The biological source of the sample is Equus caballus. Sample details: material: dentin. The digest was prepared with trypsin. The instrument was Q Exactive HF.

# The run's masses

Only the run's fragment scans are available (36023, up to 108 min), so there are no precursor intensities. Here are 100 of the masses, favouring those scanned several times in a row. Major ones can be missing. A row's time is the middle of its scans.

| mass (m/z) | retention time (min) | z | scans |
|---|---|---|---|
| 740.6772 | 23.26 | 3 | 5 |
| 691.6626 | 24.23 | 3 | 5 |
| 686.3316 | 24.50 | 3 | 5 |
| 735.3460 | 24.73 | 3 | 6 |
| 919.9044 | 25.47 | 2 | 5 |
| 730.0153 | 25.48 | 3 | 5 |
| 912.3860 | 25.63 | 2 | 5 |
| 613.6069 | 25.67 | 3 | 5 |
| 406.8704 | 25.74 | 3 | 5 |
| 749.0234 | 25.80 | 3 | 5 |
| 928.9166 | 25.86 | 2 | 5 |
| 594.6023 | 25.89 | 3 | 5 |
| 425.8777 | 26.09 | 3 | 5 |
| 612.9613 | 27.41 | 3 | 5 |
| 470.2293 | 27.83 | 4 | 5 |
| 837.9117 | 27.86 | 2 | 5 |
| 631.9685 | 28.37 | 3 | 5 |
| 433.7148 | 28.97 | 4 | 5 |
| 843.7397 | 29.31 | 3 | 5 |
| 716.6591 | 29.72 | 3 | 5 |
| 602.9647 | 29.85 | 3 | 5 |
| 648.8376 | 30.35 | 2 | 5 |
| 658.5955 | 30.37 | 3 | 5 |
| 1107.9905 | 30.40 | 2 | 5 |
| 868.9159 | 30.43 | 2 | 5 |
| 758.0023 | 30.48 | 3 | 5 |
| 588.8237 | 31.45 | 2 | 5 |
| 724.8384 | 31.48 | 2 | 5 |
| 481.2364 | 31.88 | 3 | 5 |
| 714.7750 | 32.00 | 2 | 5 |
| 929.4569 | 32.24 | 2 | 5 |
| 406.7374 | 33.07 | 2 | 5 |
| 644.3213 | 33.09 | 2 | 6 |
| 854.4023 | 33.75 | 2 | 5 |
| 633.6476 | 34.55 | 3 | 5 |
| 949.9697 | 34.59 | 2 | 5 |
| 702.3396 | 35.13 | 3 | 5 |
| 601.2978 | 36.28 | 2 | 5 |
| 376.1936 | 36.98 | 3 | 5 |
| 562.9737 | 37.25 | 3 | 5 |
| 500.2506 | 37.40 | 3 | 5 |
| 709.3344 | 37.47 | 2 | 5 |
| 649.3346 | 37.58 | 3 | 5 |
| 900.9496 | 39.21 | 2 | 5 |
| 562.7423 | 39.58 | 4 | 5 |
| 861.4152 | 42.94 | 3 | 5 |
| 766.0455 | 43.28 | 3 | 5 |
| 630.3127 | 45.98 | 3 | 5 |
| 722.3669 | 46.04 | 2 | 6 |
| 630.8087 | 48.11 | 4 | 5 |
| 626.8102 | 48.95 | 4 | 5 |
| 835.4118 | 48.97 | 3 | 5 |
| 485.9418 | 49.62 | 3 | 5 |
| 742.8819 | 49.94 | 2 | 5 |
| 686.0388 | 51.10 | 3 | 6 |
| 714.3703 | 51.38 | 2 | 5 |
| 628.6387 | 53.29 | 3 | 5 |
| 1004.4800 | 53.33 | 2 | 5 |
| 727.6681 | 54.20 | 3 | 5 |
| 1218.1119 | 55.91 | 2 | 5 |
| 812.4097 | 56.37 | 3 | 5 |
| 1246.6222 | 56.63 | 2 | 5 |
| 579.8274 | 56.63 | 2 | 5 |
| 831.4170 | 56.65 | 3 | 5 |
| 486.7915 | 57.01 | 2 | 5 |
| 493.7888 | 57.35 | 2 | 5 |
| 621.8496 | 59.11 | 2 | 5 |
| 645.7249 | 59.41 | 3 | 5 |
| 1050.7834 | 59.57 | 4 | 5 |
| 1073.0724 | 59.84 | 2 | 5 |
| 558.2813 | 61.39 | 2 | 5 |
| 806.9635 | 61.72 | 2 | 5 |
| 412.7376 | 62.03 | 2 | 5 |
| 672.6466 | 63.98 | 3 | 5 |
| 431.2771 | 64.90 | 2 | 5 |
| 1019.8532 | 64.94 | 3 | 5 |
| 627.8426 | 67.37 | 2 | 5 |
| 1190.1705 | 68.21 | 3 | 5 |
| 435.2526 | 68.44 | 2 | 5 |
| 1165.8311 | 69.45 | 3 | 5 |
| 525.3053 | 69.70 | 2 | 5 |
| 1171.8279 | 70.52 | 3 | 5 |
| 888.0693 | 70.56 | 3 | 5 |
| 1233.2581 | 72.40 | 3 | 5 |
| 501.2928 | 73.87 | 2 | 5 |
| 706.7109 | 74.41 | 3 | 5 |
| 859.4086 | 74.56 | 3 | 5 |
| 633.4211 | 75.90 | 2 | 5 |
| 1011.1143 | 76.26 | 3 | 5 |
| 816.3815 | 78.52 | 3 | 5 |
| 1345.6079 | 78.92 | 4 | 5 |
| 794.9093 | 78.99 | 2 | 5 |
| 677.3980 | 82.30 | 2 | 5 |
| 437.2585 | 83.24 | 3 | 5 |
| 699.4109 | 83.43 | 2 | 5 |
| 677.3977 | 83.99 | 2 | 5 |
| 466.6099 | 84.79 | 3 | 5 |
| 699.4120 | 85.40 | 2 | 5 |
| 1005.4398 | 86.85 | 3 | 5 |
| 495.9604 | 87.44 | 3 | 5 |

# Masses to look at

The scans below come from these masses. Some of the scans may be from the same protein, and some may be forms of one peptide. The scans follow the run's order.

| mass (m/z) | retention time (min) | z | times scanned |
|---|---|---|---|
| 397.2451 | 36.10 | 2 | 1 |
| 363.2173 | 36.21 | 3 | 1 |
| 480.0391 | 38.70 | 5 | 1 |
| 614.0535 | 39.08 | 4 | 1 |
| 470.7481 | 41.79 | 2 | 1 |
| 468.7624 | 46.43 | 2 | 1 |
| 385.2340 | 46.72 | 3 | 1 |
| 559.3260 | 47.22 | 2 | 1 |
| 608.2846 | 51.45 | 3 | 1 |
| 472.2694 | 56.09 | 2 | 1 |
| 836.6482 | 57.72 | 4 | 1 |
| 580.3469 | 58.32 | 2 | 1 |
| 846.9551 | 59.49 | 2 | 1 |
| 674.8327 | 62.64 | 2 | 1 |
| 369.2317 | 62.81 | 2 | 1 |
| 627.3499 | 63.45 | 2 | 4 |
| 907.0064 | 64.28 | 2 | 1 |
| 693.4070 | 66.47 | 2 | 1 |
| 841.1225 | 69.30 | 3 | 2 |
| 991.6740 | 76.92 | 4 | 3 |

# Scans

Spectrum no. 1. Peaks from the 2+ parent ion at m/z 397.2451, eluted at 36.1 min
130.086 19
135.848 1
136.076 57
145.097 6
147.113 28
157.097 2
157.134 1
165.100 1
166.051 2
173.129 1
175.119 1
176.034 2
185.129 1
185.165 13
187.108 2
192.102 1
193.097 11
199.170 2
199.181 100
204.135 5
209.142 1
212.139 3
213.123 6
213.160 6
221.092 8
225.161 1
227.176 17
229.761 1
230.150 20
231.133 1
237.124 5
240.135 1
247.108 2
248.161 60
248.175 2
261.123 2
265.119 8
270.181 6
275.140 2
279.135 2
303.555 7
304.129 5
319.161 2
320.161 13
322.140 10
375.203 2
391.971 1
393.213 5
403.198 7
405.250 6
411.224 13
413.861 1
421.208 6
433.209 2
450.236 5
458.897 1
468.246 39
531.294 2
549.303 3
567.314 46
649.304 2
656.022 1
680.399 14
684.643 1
ID: LLVGYTK
Assignment confidence: 99%
Source protein: Vitamin D-binding protein (GC, F6T0P6)
Marked peaks: y1-NH3 130.09 | imm(Y) 136.08 | y1 147.11 | int. VG 157.10 | int. LV-CO 185.17 | int. GY-CO 193.10 | a2 199.18 | int. LV 213.16 | int. GY 221.09 | b2 227.18 | y2-H2O 230.15 | y2-NH3 231.13 | int. YT-CO 237.12 | int. YT-H2O 247.11 | y2 248.16 | int. YT 265.12 | int. LVG 270.18 | int. GYT-H2O 304.13 | int. VGY 320.16 | int. GYT 322.14 | y3-H2O 393.21 | y3 411.22 | int. VGYT 421.21 | y4-H2O 450.24 | y4 468.25 | y5-H2O 549.30 | y5 567.31 | y6 680.40

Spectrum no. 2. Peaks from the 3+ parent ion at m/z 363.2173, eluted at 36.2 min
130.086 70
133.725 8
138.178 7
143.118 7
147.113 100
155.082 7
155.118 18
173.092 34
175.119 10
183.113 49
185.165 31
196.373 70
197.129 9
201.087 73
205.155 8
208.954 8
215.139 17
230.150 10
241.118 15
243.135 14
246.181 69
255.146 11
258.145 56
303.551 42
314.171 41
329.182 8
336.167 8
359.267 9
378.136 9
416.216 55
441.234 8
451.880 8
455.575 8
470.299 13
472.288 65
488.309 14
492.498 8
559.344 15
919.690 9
ID: KQ[+0.9840]SALAELVK
Assignment confidence: 95%
Source protein: Albumin (ALB, P35747)
Marked peaks: y1-NH3 130.09 | y1 147.11 | b3^2 173.09 | int. AE 201.09 | int. EL-CO 215.14 | a2 230.15 | b2-NH3 241.12 | int. EL 243.14 | y2 246.18 | b2 258.15 | int. LAE 314.17 | y3 359.27 | b4 416.22 | y4-H2O 470.30 | y4 488.31 | y5 559.34

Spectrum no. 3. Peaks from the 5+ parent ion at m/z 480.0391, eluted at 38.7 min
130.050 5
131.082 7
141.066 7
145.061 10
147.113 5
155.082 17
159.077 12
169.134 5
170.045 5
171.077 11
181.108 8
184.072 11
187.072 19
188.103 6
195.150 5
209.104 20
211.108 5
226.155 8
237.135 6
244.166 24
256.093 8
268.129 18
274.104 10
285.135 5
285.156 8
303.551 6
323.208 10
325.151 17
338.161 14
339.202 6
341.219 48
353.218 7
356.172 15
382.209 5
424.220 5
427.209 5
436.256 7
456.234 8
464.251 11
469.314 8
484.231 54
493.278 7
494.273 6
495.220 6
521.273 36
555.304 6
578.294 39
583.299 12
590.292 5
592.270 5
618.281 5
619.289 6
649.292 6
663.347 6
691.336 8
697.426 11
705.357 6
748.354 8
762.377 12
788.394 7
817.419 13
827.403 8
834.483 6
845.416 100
ID: HAFAGVGSGESASGEAFHVEKPPK
Assignment confidence: 99%
Source protein: Alpha-2-HS-glycoprotein (AHSG, A0A5F5Q0V8)
Marked peaks: y1 147.11 | a2 181.11 | b2 209.10 | y2-H2O 226.16 | y2 244.17 | int. SGE-H2O 256.09 | int. SGE 274.10 | int. AGVG 285.16 | y3-H2O 323.21 | b3-H2O 338.16 | y3 341.22 | b3 356.17 | b4 427.21 | a5 456.23 | y4 469.31 | b5 484.23 | int. HVEK 494.27 | a6 555.30 | b6 583.30 | y12^2 663.35 | y6 697.43 | y7 834.48

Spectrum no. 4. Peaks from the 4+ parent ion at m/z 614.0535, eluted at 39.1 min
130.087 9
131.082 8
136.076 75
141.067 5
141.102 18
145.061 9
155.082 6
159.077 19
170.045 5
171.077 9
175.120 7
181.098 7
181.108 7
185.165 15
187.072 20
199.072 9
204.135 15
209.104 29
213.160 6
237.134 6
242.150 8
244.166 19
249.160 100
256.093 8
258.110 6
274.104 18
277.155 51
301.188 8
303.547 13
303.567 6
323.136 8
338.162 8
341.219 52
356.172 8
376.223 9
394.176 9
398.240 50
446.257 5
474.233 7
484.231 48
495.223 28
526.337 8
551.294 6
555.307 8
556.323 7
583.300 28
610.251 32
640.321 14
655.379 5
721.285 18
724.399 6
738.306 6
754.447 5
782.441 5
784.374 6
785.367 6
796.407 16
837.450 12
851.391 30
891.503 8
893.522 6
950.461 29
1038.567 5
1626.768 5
ID: HAFAGVGSGESASGEAFHVEK[+57.0215]PPK
Assignment confidence: 45%
Competing matches: HAFAGVGSGESASGEAFHVEKPPK[+57.0215], 25%; anything else, 30%
Too few site-determining ions to place the modification firmly.
Source protein: Alpha-2-HS-glycoprotein (AHSG, A0A5F5Q0V8), if the peptide is right
Marked peaks under the best match: y1-NH3 130.09 | a2 181.11 | b2 209.10 | y2 244.17 | int. SGE-H2O 256.09 | int. GEA 258.11 | int. SGE 274.10 | b3-H2O 338.16 | y3 341.22 | b3 356.17 | y7^2 446.26 | b5 484.23 | y4 526.34 | int. HVEK[+57.0215] 551.29 | y9^2 555.31 | b6 583.30 | b7 640.32 | y5 655.38 | y6 754.45 | b9 784.37 | y7 891.50 | y8 1038.57

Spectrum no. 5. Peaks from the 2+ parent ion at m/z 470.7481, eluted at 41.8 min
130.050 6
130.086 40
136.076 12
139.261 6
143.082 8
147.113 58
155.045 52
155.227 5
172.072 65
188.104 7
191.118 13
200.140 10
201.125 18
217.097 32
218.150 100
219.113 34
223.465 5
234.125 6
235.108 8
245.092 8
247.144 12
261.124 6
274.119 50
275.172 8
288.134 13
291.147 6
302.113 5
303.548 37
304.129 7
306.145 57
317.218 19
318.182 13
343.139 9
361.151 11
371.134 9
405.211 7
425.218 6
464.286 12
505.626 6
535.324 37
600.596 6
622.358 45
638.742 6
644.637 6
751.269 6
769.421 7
ID: GNFSAFVAK
Assignment confidence: 99%
Source protein: Albumin (ALB, P35747)
Marked peaks: y1-NH3 130.09 | y1 147.11 | b2-NH3 155.05 | b2 172.07 | int. AF-CO 191.12 | y2-H2O 200.14 | y2-NH3 201.13 | int. FS-H2O 217.10 | y2 218.15 | int. AF 219.11 | int. FS 235.11 | int. FV 247.14 | int. FSA-H2O 288.13 | a3 291.15 | b3-NH3 302.11 | int. FSA 306.15 | y3 317.22 | int. AFV 318.18 | int. SAFV 405.21 | y4 464.29 | y5 535.32 | y6 622.36 | y7 769.42

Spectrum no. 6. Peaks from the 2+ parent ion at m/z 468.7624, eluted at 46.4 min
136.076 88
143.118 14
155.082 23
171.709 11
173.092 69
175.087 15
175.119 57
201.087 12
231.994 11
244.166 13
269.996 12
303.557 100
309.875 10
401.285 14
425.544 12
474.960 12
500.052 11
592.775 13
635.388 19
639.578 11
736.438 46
ID: AETSFLLR
Assignment confidence: 98%
Source protein: Transmembrane protein 132C (TMEM132C, A0A9L0TS25)
Marked peaks: a2 173.09 | y1 175.12 | b2 201.09 | y3 401.29 | y5 635.39 | y6 736.44

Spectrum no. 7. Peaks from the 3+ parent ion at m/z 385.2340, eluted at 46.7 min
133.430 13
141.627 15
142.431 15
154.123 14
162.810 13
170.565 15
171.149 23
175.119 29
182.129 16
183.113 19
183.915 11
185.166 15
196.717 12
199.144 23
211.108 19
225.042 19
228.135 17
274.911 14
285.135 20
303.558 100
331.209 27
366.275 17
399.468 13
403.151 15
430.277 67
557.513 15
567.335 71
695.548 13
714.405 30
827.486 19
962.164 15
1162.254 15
ID: VQVLFHVVGR
Assignment confidence: 99%
Source protein: Transmembrane protein 132C (TMEM132C, A0A9L0TS25)
Marked peaks: y1 175.12 | b2-NH3 211.11 | b2 228.14 | y3 331.21 | y4 430.28 | y5 567.34 | y6 714.41 | y7 827.49

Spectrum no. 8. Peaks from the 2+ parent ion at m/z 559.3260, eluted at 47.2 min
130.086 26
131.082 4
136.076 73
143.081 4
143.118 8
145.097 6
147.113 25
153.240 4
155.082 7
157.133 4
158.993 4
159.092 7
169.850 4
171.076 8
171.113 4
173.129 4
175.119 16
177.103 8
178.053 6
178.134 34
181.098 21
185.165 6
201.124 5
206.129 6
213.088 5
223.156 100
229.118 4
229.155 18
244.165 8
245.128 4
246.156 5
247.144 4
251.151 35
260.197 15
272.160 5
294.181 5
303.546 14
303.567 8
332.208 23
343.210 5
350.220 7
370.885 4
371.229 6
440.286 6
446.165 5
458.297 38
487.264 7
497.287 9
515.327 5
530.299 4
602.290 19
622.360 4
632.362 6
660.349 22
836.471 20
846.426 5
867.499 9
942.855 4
ID: HIVFYPTLK
Assignment confidence: 98%
Source protein: Chitinase domain-containing protein 1 (CHID1, A0A9L0RFS0)
Marked peaks: y1-NH3 130.09 | imm(Y) 136.08 | y1 147.11 | a2 223.16 | int. VF 247.14 | b2 251.15 | y2 260.20 | b3-H2O 332.21 | b3 350.22 | y4-H2O 440.29 | y4 458.30 | b4 497.29 | b5 660.35 | y7 867.50

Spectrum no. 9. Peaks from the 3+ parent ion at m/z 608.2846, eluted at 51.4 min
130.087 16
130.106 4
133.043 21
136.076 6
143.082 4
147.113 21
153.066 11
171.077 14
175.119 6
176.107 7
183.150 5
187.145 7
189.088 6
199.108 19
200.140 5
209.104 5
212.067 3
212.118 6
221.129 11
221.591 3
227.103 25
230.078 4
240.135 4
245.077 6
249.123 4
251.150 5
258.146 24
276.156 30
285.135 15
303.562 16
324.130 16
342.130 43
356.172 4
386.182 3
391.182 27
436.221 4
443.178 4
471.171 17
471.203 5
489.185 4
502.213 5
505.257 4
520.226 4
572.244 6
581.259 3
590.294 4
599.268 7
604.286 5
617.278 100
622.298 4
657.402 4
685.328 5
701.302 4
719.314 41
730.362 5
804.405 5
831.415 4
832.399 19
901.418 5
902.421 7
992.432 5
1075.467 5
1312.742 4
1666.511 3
ID: FTFHADIC[+57.0215]TLPEDEK
Assignment confidence: 99%
Source protein: Albumin (ALB, P35747)
Marked peaks: y1-NH3 130.09 | imm(C(cam)) 133.04 | y1 147.11 | int. PE-CO 199.11 | int. HA 209.10 | a2 221.13 | int. PE 227.10 | int. ED 245.08 | b2 249.12 | y2-H2O 258.15 | y2 276.16 | int. FH 285.14 | int. HAD 324.13 | int. PED 342.13 | int. FHA 356.17 | int. TFH 386.18 | y3 391.18 | int. PEDE 471.17 | y4-H2O 502.21 | y4 520.23 | y5-H2O 599.27 | b5 604.29 | y5 617.28 | b6-H2O 701.30 | b6 719.31 | y6 730.36 | a7 804.41 | y7 831.42 | b7 832.40 | b8 992.43 | b9-H2O 1075.47

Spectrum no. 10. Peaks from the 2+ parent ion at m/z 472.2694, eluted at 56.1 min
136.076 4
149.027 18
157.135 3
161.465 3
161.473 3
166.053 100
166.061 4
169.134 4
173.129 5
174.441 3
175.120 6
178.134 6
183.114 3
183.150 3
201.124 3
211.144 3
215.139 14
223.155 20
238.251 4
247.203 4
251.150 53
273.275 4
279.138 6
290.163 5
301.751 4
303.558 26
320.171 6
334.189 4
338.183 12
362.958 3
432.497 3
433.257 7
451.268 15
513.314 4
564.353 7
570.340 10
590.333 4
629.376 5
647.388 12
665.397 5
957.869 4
ID: HLSLLTIM[+15.9949]
Assignment confidence: 99%
Source protein: Vitamin D-binding protein (GC, F6T0P6)
Marked peaks: y1 166.05 | int. LS-CO 173.13 | int. LS-H2O 183.11 | int. LS 201.12 | y2-CH4SO 215.14 | a2 223.16 | b2 251.15 | y2 279.14 | b3-H2O 320.17 | b3 338.18 | b4-H2O 433.26 | b4 451.27 | b5 564.35 | b6-H2O 647.39 | b6 665.40

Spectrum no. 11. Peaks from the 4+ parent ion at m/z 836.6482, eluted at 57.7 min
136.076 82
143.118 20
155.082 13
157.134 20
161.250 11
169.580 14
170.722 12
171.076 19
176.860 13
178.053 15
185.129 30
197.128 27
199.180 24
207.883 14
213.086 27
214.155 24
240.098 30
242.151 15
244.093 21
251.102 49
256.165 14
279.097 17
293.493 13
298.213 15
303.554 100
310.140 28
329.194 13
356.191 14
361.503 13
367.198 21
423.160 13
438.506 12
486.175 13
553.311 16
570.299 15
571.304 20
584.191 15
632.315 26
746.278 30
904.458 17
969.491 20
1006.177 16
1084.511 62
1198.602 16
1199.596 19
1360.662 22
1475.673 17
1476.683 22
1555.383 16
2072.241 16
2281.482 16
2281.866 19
ID: QLNC[+57.0215]DDPETEQAALLAVDYIN[+0.9840]SHIHQGYK
Assignment confidence: 90%
Source protein: Alpha-2-HS-glycoprotein (AHSG, A0A5F5Q0V8)
Marked peaks: imm(Y) 136.08 | a2 214.16 | b2 242.15 | int. AAL 256.17 | int. ALL 298.21 | b3 356.19 | y3 367.20 | y5 632.32 | b6 746.28 | y8 969.49 | y9 1084.51 | y11 1360.66 | y12 1475.67 | y12+i 1476.68

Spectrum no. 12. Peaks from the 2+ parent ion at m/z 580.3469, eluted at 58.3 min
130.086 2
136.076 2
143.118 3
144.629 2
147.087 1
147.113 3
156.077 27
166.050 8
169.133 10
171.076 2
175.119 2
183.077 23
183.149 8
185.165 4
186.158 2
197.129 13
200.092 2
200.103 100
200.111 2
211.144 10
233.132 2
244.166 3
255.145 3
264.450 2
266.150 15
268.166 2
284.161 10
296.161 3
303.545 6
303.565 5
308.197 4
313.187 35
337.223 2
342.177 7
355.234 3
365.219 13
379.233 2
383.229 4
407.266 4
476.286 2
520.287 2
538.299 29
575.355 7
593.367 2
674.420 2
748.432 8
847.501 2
ID: AQLVPLPVSVH
Assignment confidence: 99%
Source protein: Alpha-2-HS-glycoprotein (AHSG, A0A5F5Q0V8)
Marked peaks: y1 156.08 | int. VP-CO 169.13 | b2-NH3 183.08 | int. PL-CO 183.15 | int. VP 197.13 | b2 200.10 | int. PL 211.14 | y2 255.15 | int. PVS-H2O 266.15 | int. PVS 284.16 | b3-NH3 296.16 | int. PLP 308.20 | b3 313.19 | y3 342.18 | int. PVSV 383.23 | int. VPLP 407.27 | y5-H2O 520.29 | y5 538.30 | int. PLPVSV 593.37 | y7 748.43 | y8 847.50

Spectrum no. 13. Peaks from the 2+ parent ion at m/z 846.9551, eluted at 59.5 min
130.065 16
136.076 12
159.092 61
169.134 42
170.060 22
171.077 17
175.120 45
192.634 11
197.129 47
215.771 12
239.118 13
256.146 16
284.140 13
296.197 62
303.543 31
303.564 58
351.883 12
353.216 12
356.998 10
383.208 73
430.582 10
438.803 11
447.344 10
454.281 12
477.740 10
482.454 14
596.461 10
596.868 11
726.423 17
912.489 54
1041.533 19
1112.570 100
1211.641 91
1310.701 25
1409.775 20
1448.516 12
ID: WPVVVAEGEGQGPLVR
Assignment confidence: 90%
Source protein: Transmembrane protein 132C (TMEM132C, A0A9L0TS25)
Marked peaks: imm(W) 159.09 | int. PV-CO 169.13 | y1 175.12 | int. PV 197.13 | a2 256.15 | b2 284.14 | int. PVV 296.20 | b3 383.21 | y7 726.42 | y9 912.49 | y10 1041.53 | y11 1112.57 | y12 1211.64 | y13 1310.70 | y14 1409.78

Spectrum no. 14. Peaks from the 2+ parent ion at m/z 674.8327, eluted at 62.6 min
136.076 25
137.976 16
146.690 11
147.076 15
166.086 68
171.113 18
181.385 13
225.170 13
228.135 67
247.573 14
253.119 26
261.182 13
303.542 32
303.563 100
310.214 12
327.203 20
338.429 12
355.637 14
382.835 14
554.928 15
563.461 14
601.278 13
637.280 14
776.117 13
ID: VQVWAQPTGESF
Assignment confidence: 90%
Source protein: Alpha-2-HS-glycoprotein (AHSG, A0A5F5Q0V8)
Marked peaks: y1 166.09 | b2 228.14 | y2 253.12 | b3 327.20 | y6 637.28

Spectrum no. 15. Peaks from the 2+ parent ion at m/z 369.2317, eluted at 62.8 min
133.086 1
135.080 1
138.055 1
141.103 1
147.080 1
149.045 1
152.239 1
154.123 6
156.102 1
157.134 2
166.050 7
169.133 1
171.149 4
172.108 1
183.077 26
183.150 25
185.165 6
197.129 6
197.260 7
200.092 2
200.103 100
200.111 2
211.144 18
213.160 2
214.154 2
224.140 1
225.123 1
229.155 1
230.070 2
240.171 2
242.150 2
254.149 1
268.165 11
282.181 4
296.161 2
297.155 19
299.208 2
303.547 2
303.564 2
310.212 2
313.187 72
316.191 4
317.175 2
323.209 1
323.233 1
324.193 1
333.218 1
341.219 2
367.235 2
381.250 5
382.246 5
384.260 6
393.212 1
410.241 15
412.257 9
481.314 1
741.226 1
ID: AQLVPLP
Assignment confidence: 80%
Competing matches: anything else, 20%
Source protein: Alpha-2-HS-glycoprotein (AHSG, A0A5F5Q0V8), if the peptide is right
Marked peaks: int. VP-CO 169.13 | a2 172.11 | b2-NH3 183.08 | int. LV-CO 185.17 | int. VP 197.13 | b2 200.10 | y2-H2O 211.14 | int. LV 213.16 | int. QL-CO 214.15 | y2 229.16 | int. QL 242.15 | b3-NH3 296.16 | int. LVP 310.21 | b3 313.19 | int. QLV 341.22 | a4 384.26 | b4 412.26

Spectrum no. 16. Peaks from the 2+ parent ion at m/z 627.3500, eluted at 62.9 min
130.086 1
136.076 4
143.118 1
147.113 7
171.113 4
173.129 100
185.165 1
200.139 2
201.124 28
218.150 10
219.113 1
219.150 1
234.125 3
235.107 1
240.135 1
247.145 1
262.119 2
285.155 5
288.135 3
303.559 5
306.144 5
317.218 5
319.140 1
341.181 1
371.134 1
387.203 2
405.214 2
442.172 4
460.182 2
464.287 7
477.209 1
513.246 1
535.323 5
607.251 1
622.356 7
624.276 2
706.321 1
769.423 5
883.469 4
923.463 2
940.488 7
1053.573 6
Relative to scan 5, the neutral mass is about 313.20 Da heavier. Shared peaks include scan 5's y1, y2, y3, y4, y5, y6 and y7.
ID: TVLGNFSAFVAK
Assignment confidence: 99%
Source protein: Albumin (ALB, P35747)
Marked peaks: y1-NH3 130.09 | int. LG-CO 143.12 | y1 147.11 | int. LG 171.11 | a2 173.13 | y2-H2O 200.14 | b2 201.12 | y2 218.15 | int. AF 219.11 | int. FV-CO 219.15 | int. NF-CO 234.13 | int. FS 235.11 | int. FV 247.15 | int. NF 262.12 | int. LGN 285.16 | int. FSA-H2O 288.14 | int. FSA 306.14 | y3 317.22 | int. GNF 319.14 | int. SAFV 405.21 | y4 464.29 | y5 535.32 | y6 622.36 | y7 769.42 | y8 883.47 | y9-NH3 923.46 | y9 940.49 | y10 1053.57

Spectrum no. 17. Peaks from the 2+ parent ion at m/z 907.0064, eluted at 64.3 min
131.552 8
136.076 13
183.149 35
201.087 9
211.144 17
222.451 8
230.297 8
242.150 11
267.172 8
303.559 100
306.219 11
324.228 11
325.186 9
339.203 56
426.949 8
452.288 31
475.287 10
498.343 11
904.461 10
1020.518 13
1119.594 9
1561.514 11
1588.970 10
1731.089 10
ID: LPLQIEVSDTELSQIK
Assignment confidence: 85%
Competing matches: anything else, 15%
Source protein: Transmembrane protein 132C (TMEM132C, A0A9L0TS25)
Marked peaks: a2 183.15 | b2 211.14 | b3-H2O 306.22 | b3 324.23 | int. PLQ 339.20 | b4 452.29 | y4 475.29 | y9 1020.52 | y10 1119.59

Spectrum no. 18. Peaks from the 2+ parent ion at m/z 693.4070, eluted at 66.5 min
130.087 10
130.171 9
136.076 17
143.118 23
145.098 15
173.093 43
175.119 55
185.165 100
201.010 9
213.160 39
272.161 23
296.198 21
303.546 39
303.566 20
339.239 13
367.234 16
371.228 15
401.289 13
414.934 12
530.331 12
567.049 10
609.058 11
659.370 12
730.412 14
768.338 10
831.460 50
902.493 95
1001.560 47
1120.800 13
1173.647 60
ID: VITAVATAEELLR
Assignment confidence: 99%
Source protein: Transmembrane protein 132C (TMEM132C, A0A9L0TS25)
Marked peaks: int. TA-CO 145.10 | int. TA 173.09 | y1 175.12 | a2 185.17 | b2 213.16 | int. TAV 272.16 | b3-H2O 296.20 | b4-H2O 367.23 | y3 401.29 | y4 530.33 | y5 659.37 | y6 730.41 | y7 831.46 | y8 902.49 | y9 1001.56 | y11 1173.65

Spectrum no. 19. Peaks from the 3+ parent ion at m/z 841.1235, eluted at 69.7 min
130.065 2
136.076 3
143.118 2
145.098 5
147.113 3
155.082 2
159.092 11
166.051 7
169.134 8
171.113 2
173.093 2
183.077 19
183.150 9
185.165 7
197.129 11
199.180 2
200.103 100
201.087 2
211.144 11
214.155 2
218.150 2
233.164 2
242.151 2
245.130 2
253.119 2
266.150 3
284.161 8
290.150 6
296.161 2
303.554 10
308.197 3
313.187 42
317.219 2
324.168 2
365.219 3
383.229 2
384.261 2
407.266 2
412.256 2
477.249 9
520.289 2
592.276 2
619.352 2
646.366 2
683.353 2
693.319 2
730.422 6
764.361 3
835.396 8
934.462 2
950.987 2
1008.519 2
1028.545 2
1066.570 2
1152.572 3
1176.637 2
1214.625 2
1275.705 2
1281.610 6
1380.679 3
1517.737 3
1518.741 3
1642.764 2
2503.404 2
Against scan 12, the neutral mass is about 1361.67 Da heavier. The peaks in common include that scan's b2 and b3. Moved by the same mass: that scan's y1 to 1517.74 (y14 here).
ID: AQLVPLPVSVHVEFAVAATDC[+57.0215]VAK
Assignment confidence: 99%
Source protein: Alpha-2-HS-glycoprotein (AHSG, A0A5F5Q0V8)
Marked peaks: int. AV-CO 143.12 | int. AT-CO 145.10 | y1 147.11 | int. AT-H2O 155.08 | int. VP-CO 169.13 | int. AV 171.11 | int. AT 173.09 | b2-NH3 183.08 | int. PL-CO 183.15 | int. VP 197.13 | b2 200.10 | int. PL 211.14 | int. QL-CO 214.16 | y2 218.15 | int. QL 242.15 | int. PVS-H2O 266.15 | int. PVS 284.16 | b3-NH3 296.16 | int. PLP 308.20 | b3 313.19 | y3 317.22 | int. SVH 324.17 | int. PVSV 383.23 | a4 384.26 | int. VPLP 407.27 | b4 412.26 | y4 477.25 | int. PVSVH 520.29 | y5 592.28 | y6 693.32 | y7 764.36 | y8 835.40 | y9 934.46 | y11 1152.57 | y12 1281.61 | y13 1380.68 | y14 1517.74 | y14+i 1518.74

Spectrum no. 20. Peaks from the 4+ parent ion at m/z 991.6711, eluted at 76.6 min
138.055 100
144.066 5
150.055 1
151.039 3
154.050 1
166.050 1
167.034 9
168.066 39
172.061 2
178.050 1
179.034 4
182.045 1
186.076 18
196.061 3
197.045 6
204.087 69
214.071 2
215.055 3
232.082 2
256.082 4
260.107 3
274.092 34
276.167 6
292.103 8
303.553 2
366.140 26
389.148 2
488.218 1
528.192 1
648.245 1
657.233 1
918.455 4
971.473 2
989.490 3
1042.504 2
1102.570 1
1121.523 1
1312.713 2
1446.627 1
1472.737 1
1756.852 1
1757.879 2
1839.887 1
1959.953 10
ID: no peptide assigned

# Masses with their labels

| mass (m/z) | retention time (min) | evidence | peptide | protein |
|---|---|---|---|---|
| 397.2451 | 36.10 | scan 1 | LLVGYTK | Vitamin D-binding protein (F6T0P6) |
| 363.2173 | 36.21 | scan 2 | KQ[+0.9840]SALAELVK | ALB |
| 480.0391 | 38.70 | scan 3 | HAFAGVGSGESASGEAFHVEKPPK | AHSG |
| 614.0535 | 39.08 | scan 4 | HAFAGVGSGESASGEAFHVEK[+57.0215]PPK (only a guess) | AHSG, if the peptide is right |
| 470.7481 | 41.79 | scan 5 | GNFSAFVAK | ALB |
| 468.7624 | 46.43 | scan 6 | AETSFLLR | TMEM132C |
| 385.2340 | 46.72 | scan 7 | VQVLFHVVGR | TMEM132C |
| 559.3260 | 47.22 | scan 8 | HIVFYPTLK | CHID1 |
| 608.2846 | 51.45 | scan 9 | FTFHADIC[+57.0215]TLPEDEK | ALB |
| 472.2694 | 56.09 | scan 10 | HLSLLTIM[+15.9949] | Vitamin D-binding protein (F6T0P6) |
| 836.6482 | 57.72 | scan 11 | QLNC[+57.0215]DDPETEQAALLAVDYIN[+0.9840]SHIHQGYK | AHSG |
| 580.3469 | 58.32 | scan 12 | AQLVPLPVSVH | AHSG |
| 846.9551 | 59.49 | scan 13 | WPVVVAEGEGQGPLVR | TMEM132C |
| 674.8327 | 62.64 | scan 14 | VQVWAQPTGESF | AHSG |
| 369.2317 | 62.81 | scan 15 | AQLVPLP (uncertain) | AHSG, if the peptide is right |
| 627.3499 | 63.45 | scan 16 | TVLGNFSAFVAK | ALB |
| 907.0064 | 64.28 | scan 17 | LPLQIEVSDTELSQIK | TMEM132C |
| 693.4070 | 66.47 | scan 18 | VITAVATAEELLR | TMEM132C |
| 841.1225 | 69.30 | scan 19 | AQLVPLPVSVHVEFAVAATDC[+57.0215]VAK | AHSG |
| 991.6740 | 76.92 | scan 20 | not assigned | - |

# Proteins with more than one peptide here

- Scans 1 and 10: 2 peptides of Vitamin D-binding protein (GC, F6T0P6). These scans cover residues 188-194 and 222-229 of its 488 residues.
- Scans 2, 5, 9 and 16: 4 peptides of Albumin (ALB, P35747). These scans cover residues 530-544, 548-557 and 569-580 of its 607 residues.
- Scans 3, 11, 12, 14 and 19: 5 peptides of Alpha-2-HS-glycoprotein (AHSG, A0A5F5Q0V8). These scans cover residues 29-57, 66-77, 187-210 and 314-337 of its 363 residues. Scans 4 and 15 may belong here too.
- Scans 6, 7, 13, 17 and 18: 5 peptides of Transmembrane protein 132C (TMEM132C, A0A9L0TS25). These scans cover residues 62-69, 151-160, 530-545, 695-707 and 759-774 of its 1112 residues.